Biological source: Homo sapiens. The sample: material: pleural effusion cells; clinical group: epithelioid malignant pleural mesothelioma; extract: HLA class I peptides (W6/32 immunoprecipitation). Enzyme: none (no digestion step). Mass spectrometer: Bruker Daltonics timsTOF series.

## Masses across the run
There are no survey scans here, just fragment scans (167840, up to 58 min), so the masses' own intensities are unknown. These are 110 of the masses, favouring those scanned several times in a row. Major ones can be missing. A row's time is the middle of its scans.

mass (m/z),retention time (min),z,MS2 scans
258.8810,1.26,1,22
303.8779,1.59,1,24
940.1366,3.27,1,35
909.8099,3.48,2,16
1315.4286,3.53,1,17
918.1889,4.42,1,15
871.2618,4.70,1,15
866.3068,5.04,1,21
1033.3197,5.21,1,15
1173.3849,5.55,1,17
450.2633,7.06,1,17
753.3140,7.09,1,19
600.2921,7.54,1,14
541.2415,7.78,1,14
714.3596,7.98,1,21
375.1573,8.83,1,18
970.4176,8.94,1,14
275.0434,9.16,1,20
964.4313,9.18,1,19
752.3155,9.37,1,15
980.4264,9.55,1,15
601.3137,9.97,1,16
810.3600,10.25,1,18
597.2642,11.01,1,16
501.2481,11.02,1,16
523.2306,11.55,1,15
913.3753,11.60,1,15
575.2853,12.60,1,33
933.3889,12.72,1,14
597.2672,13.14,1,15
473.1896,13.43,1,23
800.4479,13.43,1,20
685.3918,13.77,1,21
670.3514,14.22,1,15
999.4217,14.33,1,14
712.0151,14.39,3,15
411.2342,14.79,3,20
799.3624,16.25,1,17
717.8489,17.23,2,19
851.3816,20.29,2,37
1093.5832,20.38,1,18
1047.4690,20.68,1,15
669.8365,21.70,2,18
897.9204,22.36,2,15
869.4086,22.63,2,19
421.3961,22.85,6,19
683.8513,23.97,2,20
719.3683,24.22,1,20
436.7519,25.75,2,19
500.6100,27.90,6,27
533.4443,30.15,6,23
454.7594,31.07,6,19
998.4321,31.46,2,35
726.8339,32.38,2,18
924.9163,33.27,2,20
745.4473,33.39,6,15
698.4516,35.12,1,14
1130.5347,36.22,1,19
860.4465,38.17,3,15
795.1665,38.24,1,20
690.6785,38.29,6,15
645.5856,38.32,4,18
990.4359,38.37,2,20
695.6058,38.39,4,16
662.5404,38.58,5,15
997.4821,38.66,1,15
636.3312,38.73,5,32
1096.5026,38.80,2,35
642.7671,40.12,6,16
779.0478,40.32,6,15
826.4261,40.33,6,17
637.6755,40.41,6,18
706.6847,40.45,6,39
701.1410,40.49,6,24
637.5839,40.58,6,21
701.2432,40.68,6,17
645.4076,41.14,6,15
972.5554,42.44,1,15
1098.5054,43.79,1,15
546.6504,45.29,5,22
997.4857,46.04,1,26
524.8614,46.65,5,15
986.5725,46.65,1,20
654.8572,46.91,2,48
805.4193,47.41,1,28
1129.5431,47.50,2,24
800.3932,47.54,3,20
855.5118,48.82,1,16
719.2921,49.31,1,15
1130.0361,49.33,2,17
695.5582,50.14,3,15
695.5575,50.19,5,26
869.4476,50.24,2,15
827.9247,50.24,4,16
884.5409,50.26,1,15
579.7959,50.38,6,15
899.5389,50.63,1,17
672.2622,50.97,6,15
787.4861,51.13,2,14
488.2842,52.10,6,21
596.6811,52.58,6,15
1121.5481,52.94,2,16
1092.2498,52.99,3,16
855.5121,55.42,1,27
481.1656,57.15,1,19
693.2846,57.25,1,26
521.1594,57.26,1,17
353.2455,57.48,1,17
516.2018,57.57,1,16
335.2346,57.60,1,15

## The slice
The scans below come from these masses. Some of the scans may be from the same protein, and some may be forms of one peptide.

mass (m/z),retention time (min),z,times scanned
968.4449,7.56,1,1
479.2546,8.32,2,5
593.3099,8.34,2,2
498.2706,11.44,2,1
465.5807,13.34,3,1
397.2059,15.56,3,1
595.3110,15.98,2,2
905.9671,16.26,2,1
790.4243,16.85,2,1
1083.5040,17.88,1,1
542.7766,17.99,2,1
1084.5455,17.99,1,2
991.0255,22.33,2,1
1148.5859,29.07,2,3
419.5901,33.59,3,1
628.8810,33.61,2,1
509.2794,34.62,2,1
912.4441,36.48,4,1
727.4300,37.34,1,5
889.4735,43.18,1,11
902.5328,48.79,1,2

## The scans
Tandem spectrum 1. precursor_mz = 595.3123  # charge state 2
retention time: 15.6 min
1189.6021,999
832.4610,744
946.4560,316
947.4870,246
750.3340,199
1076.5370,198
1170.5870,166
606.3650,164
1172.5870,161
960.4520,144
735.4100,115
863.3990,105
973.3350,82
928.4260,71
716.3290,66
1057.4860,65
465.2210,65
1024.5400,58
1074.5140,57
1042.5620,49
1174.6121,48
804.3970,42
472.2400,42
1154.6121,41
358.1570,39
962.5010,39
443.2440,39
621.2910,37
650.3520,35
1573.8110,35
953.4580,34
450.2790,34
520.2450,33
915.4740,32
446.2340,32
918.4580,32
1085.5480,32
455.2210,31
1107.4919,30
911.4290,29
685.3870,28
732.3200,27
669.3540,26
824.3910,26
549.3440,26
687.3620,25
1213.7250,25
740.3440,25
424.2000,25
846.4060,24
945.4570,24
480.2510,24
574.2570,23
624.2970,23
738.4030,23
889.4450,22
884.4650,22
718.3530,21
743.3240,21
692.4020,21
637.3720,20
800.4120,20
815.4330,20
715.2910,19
Ranked matches:
* LEDPEGVKRF (99%)
Ions assigned: b3 358.16, y3 450.28, b4 455.22, y4 549.34, y5 606.37, y6 735.41, b7 740.34, y7-NH3 815.43, y7 832.46, y8 947.49, b9 1024.54, y9 1076.54, precursor 1189.60

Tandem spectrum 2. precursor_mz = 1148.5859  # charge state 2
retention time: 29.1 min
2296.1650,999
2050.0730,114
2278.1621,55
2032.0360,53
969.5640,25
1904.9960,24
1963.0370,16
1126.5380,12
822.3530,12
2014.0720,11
Ranked matches:
* PVTVTRTTITTTTTSSSGLGSPM (60%)
Ions assigned: y9 822.35, b9 969.56, b20 1963.04, b21-H2O 2032.04, b21 2050.07, precursor 2296.17

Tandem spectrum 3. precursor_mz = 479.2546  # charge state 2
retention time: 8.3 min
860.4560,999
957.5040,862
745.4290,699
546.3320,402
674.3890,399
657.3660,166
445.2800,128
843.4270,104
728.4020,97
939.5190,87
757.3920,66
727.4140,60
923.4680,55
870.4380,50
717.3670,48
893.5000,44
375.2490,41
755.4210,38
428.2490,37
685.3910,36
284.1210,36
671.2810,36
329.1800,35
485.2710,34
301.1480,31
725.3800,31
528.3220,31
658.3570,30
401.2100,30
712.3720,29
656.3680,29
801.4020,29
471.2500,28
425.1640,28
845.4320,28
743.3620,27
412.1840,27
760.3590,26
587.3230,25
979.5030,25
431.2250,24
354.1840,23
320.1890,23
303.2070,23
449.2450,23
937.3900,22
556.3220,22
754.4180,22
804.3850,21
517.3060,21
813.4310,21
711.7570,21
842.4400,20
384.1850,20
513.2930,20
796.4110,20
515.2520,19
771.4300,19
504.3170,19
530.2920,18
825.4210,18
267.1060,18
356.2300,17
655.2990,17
Ranked matches:
* PDAQTAAKR (99%)
Ions assigned: b3 284.12, int. AQT 301.15, y2 303.21, y6-NH3++ 329.18, a4 384.19, b4 412.18, y4-NH3 428.25, y4 445.28, y5-H2O 528.32, y5 546.33, b7 655.30, y6-H2O 656.37, y6-NH3 657.37, y6 674.39, y7-H2O 727.41, y7-NH3 728.40, y7 745.43, y8-H2O 842.44, y8-NH3 843.43, y8 860.46, precursor 957.50

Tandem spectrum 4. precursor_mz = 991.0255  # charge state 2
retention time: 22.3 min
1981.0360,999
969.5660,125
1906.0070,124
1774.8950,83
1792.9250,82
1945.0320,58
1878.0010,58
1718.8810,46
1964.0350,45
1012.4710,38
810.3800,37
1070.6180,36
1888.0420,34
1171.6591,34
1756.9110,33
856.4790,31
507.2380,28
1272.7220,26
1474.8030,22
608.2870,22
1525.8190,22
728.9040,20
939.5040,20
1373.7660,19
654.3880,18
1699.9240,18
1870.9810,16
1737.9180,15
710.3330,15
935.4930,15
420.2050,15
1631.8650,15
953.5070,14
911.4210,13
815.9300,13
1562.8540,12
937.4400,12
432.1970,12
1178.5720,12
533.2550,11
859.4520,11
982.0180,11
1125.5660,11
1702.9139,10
Ranked matches:
* PVTVTRTTITTTTTSSSGLG (99%)
Ions assigned: y5 420.21, y6 507.24, y7 608.29, b6 654.39, b14-H2O++ 728.90, y9 810.38, b16-H2O++ 815.93, b8 856.48, b17-H2O++ 859.45, y10 911.42, b19++ 953.51, b9 969.57, precursor-H2O++ 982.02, y11 1012.47, b10 1070.62, y12 1125.57, b11 1171.66, b12 1272.72, b13 1373.77, b14 1474.80, b16-NH3 1631.87, b17-NH3 1718.88, b18-H2O 1774.90, b18 1792.93, a19 1878.00, b19 1906.01, precursor 1981.04

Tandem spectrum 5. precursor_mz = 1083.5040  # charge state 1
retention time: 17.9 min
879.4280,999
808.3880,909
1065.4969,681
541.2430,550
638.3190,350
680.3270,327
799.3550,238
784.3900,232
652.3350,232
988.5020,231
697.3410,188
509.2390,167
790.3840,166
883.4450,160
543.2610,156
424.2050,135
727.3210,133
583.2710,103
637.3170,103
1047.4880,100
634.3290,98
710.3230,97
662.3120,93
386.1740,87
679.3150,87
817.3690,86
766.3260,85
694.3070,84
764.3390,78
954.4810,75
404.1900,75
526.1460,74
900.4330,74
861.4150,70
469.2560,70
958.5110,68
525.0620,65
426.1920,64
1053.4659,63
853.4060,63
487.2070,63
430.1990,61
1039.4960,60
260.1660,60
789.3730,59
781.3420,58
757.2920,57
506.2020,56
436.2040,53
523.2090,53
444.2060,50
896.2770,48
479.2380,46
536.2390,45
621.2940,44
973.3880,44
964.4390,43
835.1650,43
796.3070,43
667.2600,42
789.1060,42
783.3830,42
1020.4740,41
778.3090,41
Ranked matches:
* EAVGSVHQAW (90%)
Ions assigned: y3-H2O 386.17, y3 404.19, b5-H2O 426.19, b5 444.21, y4 541.24, b6 543.26, a7 652.34, b7-H2O 662.31, b7 680.33, y6-NH3 710.32, y6 727.32, y7 784.39, b8-H2O 790.38, b8 808.39, b9-H2O 861.42, b9 879.43, y8 883.45, y9 954.48, precursor-H2O 1065.50

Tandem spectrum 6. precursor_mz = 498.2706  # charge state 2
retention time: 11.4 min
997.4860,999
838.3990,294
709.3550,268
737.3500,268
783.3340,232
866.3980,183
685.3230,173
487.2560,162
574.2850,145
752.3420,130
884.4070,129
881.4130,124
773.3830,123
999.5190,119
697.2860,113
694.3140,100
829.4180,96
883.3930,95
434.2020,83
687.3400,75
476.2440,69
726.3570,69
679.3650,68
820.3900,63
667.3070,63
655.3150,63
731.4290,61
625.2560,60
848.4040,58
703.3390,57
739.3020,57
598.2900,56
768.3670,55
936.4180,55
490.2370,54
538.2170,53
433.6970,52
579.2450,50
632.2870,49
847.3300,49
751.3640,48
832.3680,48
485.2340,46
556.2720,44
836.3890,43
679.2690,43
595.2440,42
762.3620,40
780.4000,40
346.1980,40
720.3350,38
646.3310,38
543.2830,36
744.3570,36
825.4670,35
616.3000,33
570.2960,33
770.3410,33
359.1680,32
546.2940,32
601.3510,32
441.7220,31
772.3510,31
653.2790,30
Ranked matches: no confident match

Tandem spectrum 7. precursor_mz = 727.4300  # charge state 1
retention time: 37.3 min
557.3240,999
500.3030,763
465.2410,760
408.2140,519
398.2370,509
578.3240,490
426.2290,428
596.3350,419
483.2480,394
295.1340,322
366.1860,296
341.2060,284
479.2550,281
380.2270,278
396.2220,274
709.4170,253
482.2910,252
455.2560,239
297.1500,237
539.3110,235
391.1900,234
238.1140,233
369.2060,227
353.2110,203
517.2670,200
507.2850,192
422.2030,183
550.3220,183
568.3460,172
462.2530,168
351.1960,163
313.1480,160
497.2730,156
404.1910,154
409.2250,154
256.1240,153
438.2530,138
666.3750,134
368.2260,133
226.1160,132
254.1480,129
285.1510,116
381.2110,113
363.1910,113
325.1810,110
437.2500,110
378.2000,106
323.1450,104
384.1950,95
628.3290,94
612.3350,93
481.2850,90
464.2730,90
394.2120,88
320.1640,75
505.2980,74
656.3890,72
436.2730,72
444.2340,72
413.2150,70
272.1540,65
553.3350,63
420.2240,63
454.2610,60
Ranked matches:
* AVGPASIL (55%)
* APQVSLL (40%)
The fragments do not clearly separate these candidates.
Ions assigned under the best match: int. GPA 226.12, int. PAS-H2O 238.11, int. VGP 254.15, int. PAS 256.12, int. ASI 272.15, int. GPAS 313.15, b4 325.18, a5 368.23, int. PASI 369.21, b5 396.22, a6 455.26, b6-H2O 465.24, y5-H2O 482.29, b6 483.25, y5 500.30, y6-H2O 539.31, y6 557.32, a7 568.35, b7-H2O 578.32, b7 596.34, y7 656.39, precursor-H2O 709.42

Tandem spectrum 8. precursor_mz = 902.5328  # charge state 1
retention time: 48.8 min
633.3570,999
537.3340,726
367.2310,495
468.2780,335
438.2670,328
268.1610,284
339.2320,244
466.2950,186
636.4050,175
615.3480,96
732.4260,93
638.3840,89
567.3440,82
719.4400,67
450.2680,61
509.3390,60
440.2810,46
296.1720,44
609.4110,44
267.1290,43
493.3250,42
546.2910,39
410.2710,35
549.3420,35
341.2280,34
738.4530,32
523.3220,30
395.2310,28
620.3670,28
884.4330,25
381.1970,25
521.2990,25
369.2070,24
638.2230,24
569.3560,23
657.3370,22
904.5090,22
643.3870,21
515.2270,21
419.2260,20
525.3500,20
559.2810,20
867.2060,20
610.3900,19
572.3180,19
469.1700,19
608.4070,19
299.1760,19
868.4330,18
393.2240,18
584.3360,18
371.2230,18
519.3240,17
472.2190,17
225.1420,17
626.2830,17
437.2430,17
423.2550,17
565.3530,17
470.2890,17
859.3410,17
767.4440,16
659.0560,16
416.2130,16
Ranked matches:
* VAVPVAVTF (98%)
Ions assigned: y2 267.13, int. AVP 268.16, a4 339.23, b4 367.23, int. VAVT 371.22, y4-H2O 419.23, y4 437.24, b5 466.30, int. PVAVT 468.28, a6 509.34, b6-H2O 519.32, b6 537.33, a7 608.41, y6-H2O 615.35, y6 633.36, b7 636.41, b8-H2O 719.44, y7 732.43

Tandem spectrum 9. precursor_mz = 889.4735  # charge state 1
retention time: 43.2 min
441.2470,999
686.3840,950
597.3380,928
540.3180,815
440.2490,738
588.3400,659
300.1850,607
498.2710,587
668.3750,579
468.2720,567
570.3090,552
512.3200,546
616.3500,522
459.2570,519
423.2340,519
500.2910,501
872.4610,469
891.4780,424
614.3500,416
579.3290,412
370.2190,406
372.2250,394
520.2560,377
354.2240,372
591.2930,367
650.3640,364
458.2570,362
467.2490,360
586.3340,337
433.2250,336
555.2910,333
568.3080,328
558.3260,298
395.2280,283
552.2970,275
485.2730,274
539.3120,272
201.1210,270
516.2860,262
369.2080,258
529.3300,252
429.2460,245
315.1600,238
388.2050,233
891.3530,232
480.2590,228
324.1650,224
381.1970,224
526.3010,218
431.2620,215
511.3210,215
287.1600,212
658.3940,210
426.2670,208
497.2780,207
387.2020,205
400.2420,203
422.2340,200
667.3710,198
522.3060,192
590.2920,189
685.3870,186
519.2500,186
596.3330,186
Ranked matches:
* SLVASVGAW (99%)
Ions assigned: b2 201.12, b3 300.19, b5-H2O 440.25, b5 458.26, y5 519.25, b6-H2O 539.31, y6 590.29, b7-H2O 596.33, b7 614.35, b8-H2O 667.37, b8 685.39, precursor-NH3 872.46

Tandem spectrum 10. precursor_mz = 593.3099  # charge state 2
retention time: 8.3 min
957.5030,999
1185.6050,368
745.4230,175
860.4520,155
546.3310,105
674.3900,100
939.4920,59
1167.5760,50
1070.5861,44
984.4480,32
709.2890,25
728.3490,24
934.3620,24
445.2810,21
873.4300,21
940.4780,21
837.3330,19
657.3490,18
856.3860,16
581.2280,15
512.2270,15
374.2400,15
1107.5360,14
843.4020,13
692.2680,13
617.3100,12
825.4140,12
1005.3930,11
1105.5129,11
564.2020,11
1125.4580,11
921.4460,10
Relative to scan 3, the neutral mass is about 228.11 Da heavier. Shared peaks include scan 3's y4, y5, y6, y7 and y8. Shifted by that mass: that scan's b3 to 512.23 (b5 here).
Ranked matches:
* DLPDAQTAAKR (99%)
Ions assigned: y4 445.28, b5 512.23, y5 546.33, y6 674.39, y7 745.42, y8 860.45, y9-H2O 939.49, y9-NH3 940.48, y9 957.50, y10 1070.59, precursor 1185.61

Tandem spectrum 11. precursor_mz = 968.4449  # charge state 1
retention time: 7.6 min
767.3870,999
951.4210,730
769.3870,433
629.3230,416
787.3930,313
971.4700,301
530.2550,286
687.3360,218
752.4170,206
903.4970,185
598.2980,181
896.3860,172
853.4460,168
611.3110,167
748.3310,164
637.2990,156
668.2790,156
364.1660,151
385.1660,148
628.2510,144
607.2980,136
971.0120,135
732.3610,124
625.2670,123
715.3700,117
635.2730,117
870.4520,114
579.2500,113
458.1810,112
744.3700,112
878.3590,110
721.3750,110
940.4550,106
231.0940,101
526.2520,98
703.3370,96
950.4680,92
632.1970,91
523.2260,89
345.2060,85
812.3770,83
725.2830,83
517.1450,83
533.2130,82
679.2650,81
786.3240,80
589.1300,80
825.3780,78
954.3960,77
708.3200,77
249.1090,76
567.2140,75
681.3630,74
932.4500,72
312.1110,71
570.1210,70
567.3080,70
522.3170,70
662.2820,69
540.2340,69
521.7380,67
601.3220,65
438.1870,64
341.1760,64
Ranked matches:
* DTANKVGTY (90%)
Ions assigned: b5 530.26, y5 567.31, a6 601.32, b6-H2O 611.31, b6 629.32, y6 681.36, y7 752.42, b8-H2O 769.39, b8 787.39, y8 853.45, precursor-H2O 950.47, precursor-NH3 951.42

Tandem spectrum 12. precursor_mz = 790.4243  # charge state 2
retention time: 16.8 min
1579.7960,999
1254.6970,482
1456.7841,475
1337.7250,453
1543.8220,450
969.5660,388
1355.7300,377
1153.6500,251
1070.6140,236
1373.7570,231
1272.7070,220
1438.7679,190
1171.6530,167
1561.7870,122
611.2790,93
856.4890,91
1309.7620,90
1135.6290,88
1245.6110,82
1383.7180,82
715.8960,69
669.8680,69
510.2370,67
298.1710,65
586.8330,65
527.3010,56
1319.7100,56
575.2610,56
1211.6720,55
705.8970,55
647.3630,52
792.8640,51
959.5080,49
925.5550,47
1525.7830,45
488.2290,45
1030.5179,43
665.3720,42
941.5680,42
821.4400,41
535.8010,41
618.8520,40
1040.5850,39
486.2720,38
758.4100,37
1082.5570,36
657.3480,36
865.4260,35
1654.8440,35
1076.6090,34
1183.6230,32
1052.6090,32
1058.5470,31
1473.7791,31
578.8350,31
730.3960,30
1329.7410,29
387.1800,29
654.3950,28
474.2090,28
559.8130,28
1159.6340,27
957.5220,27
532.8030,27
Relative to scan 4, the neutral mass is about 401.20 Da lighter. The peaks in common include that scan's b6, b8, b9, b10, b11, b12 and b13. Shifted by that mass: that scan's y11 to 611.28 (y6 here).
Ranked matches:
* PVTVTRTTITTTTTS (99%)
Ions assigned: b3 298.17, y5 510.24, b10-NH3++ 527.30, b10++ 535.80, y6 611.28, b6 654.40, b8 856.49, a9 941.57, b9 969.57, b10-H2O 1052.61, b10 1070.61, y10 1082.56, b11-H2O 1153.65, b11 1171.65, y11 1183.62, b12-H2O 1254.70, b12 1272.71, b13-H2O 1355.73, b13 1373.76, y13 1383.72, b14-H2O 1456.78

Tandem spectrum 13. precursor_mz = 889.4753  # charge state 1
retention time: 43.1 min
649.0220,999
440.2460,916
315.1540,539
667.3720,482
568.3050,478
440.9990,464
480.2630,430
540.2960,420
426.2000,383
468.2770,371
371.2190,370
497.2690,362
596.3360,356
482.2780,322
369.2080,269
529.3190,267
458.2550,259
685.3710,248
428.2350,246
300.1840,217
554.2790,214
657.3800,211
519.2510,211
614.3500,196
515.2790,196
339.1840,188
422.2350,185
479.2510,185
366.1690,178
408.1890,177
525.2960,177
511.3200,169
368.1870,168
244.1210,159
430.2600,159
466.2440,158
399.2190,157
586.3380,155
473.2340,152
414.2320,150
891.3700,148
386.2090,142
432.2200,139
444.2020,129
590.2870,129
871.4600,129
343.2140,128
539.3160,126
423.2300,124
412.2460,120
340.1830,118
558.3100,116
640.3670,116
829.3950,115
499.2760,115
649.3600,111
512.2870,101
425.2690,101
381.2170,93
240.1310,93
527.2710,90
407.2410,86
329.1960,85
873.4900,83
Same precursor as scan 9 and at about the same time. The peaks in common include that scan's b3, b5, b7, b8, y5 and y6.
Ranked matches:
* SLVASVGAW (99%)
Ions assigned: b3 300.18, b4 371.22, a5 430.26, y4 432.22, b5-H2O 440.25, b5 458.26, y5 519.25, b6-H2O 539.32, y6 590.29, b7-H2O 596.34, b7 614.35, a8 657.38, b8-H2O 667.37, b8 685.37, precursor-H2O 871.46

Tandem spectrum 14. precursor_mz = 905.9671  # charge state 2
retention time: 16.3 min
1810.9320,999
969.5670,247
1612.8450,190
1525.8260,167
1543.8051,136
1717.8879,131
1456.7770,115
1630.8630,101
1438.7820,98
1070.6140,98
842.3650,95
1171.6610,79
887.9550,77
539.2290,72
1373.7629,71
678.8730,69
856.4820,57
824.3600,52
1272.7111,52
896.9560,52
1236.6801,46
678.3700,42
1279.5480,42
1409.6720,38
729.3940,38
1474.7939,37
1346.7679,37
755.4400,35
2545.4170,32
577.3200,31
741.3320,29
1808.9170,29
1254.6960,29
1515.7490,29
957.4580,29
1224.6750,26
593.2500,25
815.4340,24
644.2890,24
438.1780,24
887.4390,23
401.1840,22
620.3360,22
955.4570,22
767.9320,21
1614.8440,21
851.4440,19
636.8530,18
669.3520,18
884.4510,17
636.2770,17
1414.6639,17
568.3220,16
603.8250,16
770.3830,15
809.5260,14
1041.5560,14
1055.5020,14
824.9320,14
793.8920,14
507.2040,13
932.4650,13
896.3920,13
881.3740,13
Relative to scan 4, this peptide measures about 170.12 Da lighter. Shared peaks include scan 4's b8, b9, b10, b11, b12, b13 and b14. Moved by the same mass: scan 4's y7 to 438.18 (y5 here), y11 to 842.37 (y9 here), y12 to 955.46 (y10 here).
Ranked matches:
* PVTVTRTTITTTTTSSSG (99%)
Ions assigned: y5 438.18, y6 539.23, b11-H2O++ 577.32, b12++ 636.85, b13-H2O++ 678.37, b13-NH3++ 678.87, b14-NH3++ 729.39, y8 741.33, b7 755.44, y9-H2O 824.36, b16++ 824.93, y9 842.37, b8 856.48, precursor-H2O++ 896.96, y10 955.46, b9 969.57, b10 1070.61, b11 1171.66, b12-H2O 1254.70, b12 1272.71, b13 1373.76, y14 1414.66, b14-H2O 1456.78, b14 1474.79, b15-H2O 1543.81, y16 1614.84, b16-H2O 1630.86, b17-H2O 1717.89, precursor 1810.93

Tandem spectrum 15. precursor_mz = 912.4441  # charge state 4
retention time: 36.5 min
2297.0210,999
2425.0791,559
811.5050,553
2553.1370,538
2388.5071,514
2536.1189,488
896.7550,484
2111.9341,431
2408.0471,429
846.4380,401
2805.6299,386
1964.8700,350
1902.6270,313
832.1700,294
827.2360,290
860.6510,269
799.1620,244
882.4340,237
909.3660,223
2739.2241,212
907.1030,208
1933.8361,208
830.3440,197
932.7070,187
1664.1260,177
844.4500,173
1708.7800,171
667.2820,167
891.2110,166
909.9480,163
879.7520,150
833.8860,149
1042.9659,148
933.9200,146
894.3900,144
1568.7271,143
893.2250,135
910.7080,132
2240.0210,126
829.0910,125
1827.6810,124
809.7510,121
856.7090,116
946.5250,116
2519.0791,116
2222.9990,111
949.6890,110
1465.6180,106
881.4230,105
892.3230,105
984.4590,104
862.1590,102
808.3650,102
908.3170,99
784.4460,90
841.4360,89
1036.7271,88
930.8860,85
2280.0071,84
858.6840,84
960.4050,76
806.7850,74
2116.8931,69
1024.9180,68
Ranked matches: unidentified

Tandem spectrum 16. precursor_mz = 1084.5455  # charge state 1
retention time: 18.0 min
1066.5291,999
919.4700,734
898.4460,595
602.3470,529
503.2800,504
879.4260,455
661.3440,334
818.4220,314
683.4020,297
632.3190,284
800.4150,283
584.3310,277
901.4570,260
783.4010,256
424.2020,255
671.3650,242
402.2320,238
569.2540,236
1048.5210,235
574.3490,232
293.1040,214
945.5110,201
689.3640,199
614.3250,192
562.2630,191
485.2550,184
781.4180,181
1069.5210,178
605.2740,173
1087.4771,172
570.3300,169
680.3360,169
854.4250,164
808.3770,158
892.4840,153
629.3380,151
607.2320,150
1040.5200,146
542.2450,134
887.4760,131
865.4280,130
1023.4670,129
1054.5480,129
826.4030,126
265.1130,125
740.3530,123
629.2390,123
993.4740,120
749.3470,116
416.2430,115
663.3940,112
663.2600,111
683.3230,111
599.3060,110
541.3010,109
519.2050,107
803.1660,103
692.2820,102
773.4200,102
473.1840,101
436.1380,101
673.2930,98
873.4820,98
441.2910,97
Ranked matches:
* SVKSTVSETF (99%)
Ions assigned: b4 402.23, int. VKST 416.24, b5 503.28, a6 574.35, b6-H2O 584.33, b6 602.35, b7-H2O 671.37, y6 683.32, b8-H2O 800.42, b8 818.42, y8 898.45, b9-H2O 901.46, b9 919.47, precursor-H2O 1066.53

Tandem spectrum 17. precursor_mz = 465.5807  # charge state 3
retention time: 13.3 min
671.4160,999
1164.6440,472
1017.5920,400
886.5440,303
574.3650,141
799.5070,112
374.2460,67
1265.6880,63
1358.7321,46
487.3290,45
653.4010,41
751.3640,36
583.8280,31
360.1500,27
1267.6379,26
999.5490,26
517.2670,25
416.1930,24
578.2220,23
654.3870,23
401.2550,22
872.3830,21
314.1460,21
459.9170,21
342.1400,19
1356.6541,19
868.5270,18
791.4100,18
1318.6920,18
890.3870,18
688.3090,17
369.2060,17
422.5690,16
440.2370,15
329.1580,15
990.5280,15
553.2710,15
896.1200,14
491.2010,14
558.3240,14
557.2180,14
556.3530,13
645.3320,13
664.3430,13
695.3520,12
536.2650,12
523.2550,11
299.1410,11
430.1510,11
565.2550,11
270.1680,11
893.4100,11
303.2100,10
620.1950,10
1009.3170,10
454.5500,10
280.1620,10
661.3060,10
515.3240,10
Ranked matches:
* ETFMSKPSIAKR (99%)
Ions assigned: y2 303.21, b3-H2O 360.15, int. PSIA 369.21, y3 374.25, y11+++ 422.57, precursor-NH3+++ 459.92, y4 487.33, b4-H2O 491.20, y5-H2O 556.35, y5 574.37, b5-H2O 578.22, y6-H2O 653.40, y6-NH3 654.39, y6 671.42, y7 799.51, y8-H2O 868.53, y8 886.54, b8-H2O 890.39, y9-H2O 999.55, y9 1017.59, y10 1164.64, y11 1265.69

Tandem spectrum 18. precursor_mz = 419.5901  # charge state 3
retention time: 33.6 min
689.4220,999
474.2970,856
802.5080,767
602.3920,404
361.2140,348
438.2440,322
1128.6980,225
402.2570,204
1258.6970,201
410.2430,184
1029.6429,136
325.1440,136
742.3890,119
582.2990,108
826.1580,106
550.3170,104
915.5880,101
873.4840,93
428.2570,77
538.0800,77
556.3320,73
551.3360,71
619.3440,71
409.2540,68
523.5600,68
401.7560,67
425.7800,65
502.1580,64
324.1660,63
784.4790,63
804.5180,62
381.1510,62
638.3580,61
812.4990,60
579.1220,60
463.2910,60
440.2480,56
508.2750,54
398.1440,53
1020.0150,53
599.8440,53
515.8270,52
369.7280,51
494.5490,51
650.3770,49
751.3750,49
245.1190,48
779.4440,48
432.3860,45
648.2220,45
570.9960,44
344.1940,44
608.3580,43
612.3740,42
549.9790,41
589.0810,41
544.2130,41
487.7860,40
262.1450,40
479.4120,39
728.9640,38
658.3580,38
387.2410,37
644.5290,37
Ranked matches:
* QVNILSKIVSR (99%)
Ions assigned: y2-NH3 245.12, y2 262.15, b3-H2O 324.17, b3-NH3 325.14, y3 361.21, y7++ 401.76, y4 474.30, y5 602.39, y6 689.42, y7 802.51, y8 915.59, y10 1128.70

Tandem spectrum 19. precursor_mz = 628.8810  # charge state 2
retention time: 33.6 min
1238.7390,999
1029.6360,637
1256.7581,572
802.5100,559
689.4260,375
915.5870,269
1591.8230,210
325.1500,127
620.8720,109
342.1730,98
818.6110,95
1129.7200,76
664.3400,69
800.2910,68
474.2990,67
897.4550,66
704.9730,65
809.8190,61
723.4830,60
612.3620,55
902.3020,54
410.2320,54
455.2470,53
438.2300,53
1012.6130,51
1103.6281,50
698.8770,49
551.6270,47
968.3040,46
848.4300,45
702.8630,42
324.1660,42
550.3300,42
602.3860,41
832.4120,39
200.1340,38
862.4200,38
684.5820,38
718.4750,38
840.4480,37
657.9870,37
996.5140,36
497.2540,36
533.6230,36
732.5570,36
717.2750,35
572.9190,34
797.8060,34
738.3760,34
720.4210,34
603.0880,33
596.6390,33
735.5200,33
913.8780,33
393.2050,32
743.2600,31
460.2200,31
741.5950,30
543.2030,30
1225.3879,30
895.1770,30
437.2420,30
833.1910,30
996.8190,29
Same neutral mass as scan 18, at another charge and at about the same time. The peaks in common include scan 18's y4, y5, y6, y7 and y8.
Ranked matches:
* QVNILSKIVSR (99%)
Ions assigned: a2 200.13, b3-H2O 324.17, b3-NH3 325.15, b3 342.17, b4-H2O 437.24, b4-NH3 438.23, b4 455.25, y4 474.30, b5-H2O 550.33, y5 602.39, y6 689.43, y7 802.51, y8 915.59, y9-NH3 1012.61, y9 1029.64, precursor 1256.76

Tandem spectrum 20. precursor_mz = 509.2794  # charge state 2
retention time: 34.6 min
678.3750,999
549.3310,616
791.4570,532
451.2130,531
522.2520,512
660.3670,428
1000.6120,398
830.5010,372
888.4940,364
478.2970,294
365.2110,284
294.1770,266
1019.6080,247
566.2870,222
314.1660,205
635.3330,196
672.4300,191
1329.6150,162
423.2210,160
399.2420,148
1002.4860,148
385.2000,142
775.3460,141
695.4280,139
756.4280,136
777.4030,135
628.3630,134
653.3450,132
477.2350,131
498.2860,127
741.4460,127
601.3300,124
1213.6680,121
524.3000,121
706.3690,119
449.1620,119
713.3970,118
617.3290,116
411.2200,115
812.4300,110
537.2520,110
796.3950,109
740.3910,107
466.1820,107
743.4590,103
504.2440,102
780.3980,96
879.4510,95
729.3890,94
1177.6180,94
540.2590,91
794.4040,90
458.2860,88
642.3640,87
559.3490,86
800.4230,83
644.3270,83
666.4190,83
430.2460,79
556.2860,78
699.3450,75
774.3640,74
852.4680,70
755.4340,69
Ranked matches:
* EPIEAIAKF (99%)
Ions assigned: y2 294.18, int. IEA 314.17, y3 365.21, int. EAIA 385.20, int. PIEA 411.22, b4-H2O 451.21, y4 478.30, b5-H2O 522.25, int. PIEAI 524.30, b5 540.26, y5 549.33, b6-H2O 635.33, b6 653.35, y6-H2O 660.37, y6 678.38, b7-H2O 706.37, y7 791.46, b8 852.47, y8 888.49

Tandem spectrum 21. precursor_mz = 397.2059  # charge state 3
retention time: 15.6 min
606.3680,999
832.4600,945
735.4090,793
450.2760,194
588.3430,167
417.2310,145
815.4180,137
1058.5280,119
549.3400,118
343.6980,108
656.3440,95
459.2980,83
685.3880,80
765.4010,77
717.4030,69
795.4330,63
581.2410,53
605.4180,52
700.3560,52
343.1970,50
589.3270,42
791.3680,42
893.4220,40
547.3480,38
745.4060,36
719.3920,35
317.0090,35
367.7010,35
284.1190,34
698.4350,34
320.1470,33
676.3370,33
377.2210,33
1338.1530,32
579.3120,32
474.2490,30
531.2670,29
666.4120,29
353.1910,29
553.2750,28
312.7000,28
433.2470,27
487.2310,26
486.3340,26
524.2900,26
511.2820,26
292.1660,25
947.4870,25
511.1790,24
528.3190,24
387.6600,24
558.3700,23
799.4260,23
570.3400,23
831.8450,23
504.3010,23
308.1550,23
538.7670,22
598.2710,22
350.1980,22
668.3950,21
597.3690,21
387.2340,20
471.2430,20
Same neutral mass as scan 1, in a different charge state and at about the same time. Recurring here: scan 1's y3, y5, y6, y7 and y8.
Ranked matches:
* LEDPEGVKRF (99%)
Ions assigned: int. PEG 284.12, y3 450.28, y8++ 474.25, int. PEGVK 511.28, y9++ 538.77, y5 606.37, y6-H2O 717.40, y6 735.41, y7 832.46, y8 947.49

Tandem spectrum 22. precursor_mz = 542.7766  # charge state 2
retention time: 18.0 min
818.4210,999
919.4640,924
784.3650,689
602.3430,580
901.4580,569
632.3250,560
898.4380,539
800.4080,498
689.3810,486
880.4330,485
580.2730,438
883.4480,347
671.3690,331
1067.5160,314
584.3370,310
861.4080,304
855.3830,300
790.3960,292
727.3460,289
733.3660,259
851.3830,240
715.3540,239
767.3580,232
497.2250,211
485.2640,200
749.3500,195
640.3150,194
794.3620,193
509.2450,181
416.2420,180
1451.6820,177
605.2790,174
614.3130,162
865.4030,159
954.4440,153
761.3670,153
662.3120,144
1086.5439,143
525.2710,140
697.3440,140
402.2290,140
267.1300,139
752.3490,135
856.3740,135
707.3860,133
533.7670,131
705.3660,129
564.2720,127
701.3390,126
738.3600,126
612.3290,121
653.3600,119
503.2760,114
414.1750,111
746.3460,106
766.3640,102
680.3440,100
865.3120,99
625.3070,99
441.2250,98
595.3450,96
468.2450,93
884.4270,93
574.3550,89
The same neutral mass as scan 16, in a different charge state and at about the same time. Shared peaks include that scan's b4, b5, b6, b8, b9 and y8.
Ranked matches:
* SVKSTVSETF (99%)
Ions assigned: y2 267.13, b4 402.23, int. VKST 416.24, b5-H2O 485.26, b5 503.28, precursor-H2O++ 533.77, a6 574.36, b6-H2O 584.34, b6 602.34, b7-H2O 671.37, b7 689.38, b8-H2O 800.41, b8 818.42, y8-H2O 880.43, y8 898.44, b9-H2O 901.46, b9 919.46

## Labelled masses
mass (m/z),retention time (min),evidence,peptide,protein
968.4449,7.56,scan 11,DTANKVGTY,MRI1
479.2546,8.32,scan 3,PDAQTAAKR,RGS10
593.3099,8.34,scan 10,DLPDAQTAAKR,RGS10
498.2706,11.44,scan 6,not assigned,-
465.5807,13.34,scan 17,ETFMSKPSIAKR,SRGAP2 (or a close relative)
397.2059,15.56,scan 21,LEDPEGVKRF,RGS10
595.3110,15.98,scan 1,LEDPEGVKRF,RGS10
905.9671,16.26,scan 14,PVTVTRTTITTTTTSSSG,MYADM
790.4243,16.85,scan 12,PVTVTRTTITTTTTS,MYADM
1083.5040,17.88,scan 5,EAVGSVHQAW,MRI1
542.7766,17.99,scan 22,SVKSTVSETF,SRGAP2 (or a close relative)
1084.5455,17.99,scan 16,SVKSTVSETF,SRGAP2 (or a close relative)
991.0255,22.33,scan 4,PVTVTRTTITTTTTSSSGLG,MYADM
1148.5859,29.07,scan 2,PVTVTRTTITTTTTSSSGLGSPM (uncertain),"MYADM, if the peptide is right"
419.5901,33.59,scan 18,QVNILSKIVSR,NUP107
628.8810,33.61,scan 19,QVNILSKIVSR,NUP107
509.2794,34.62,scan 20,EPIEAIAKF,SRGAP2 (or a close relative)
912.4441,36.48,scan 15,not assigned,-
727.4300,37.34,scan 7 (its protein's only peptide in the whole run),AVGPASIL (uncertain),"ZRANB2, if the peptide is right (rests on one peptide)"
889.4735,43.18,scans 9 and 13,SLVASVGAW,MYADM
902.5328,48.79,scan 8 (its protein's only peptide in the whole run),VAVPVAVTF,IMMP2L (rests on one peptide)

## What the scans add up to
- Scans 1, 3, 10 and 21: 3 peptides of Regulator of G-protein signaling 10 (RGS10, O43665). These scans cover residues 46-55 and 164-174 of its 181 residues.
- Scans 4, 9, 12, 13 and 14: 4 peptides of Myeloid-associated differentiation marker (MYADM, Q96S97). These scans cover residues 2-21 and 52-60 of its 322 residues. Scan 2 may belong here too.
- Scans 5 and 11: 2 peptides of Methylthioribose-1-phosphate isomerase (MRI1, Q9BV20). These scans cover residues 28-37 and 255-263 of its 369 residues.
- Scans 16, 17, 20 and 22: 3 peptides of SLIT-ROBO Rho GTPase-activating protein 2 (SRGAP2, O75044). These scans cover residues 421-439 and 729-737 of its 1071 residues. Each could also come from a close relative.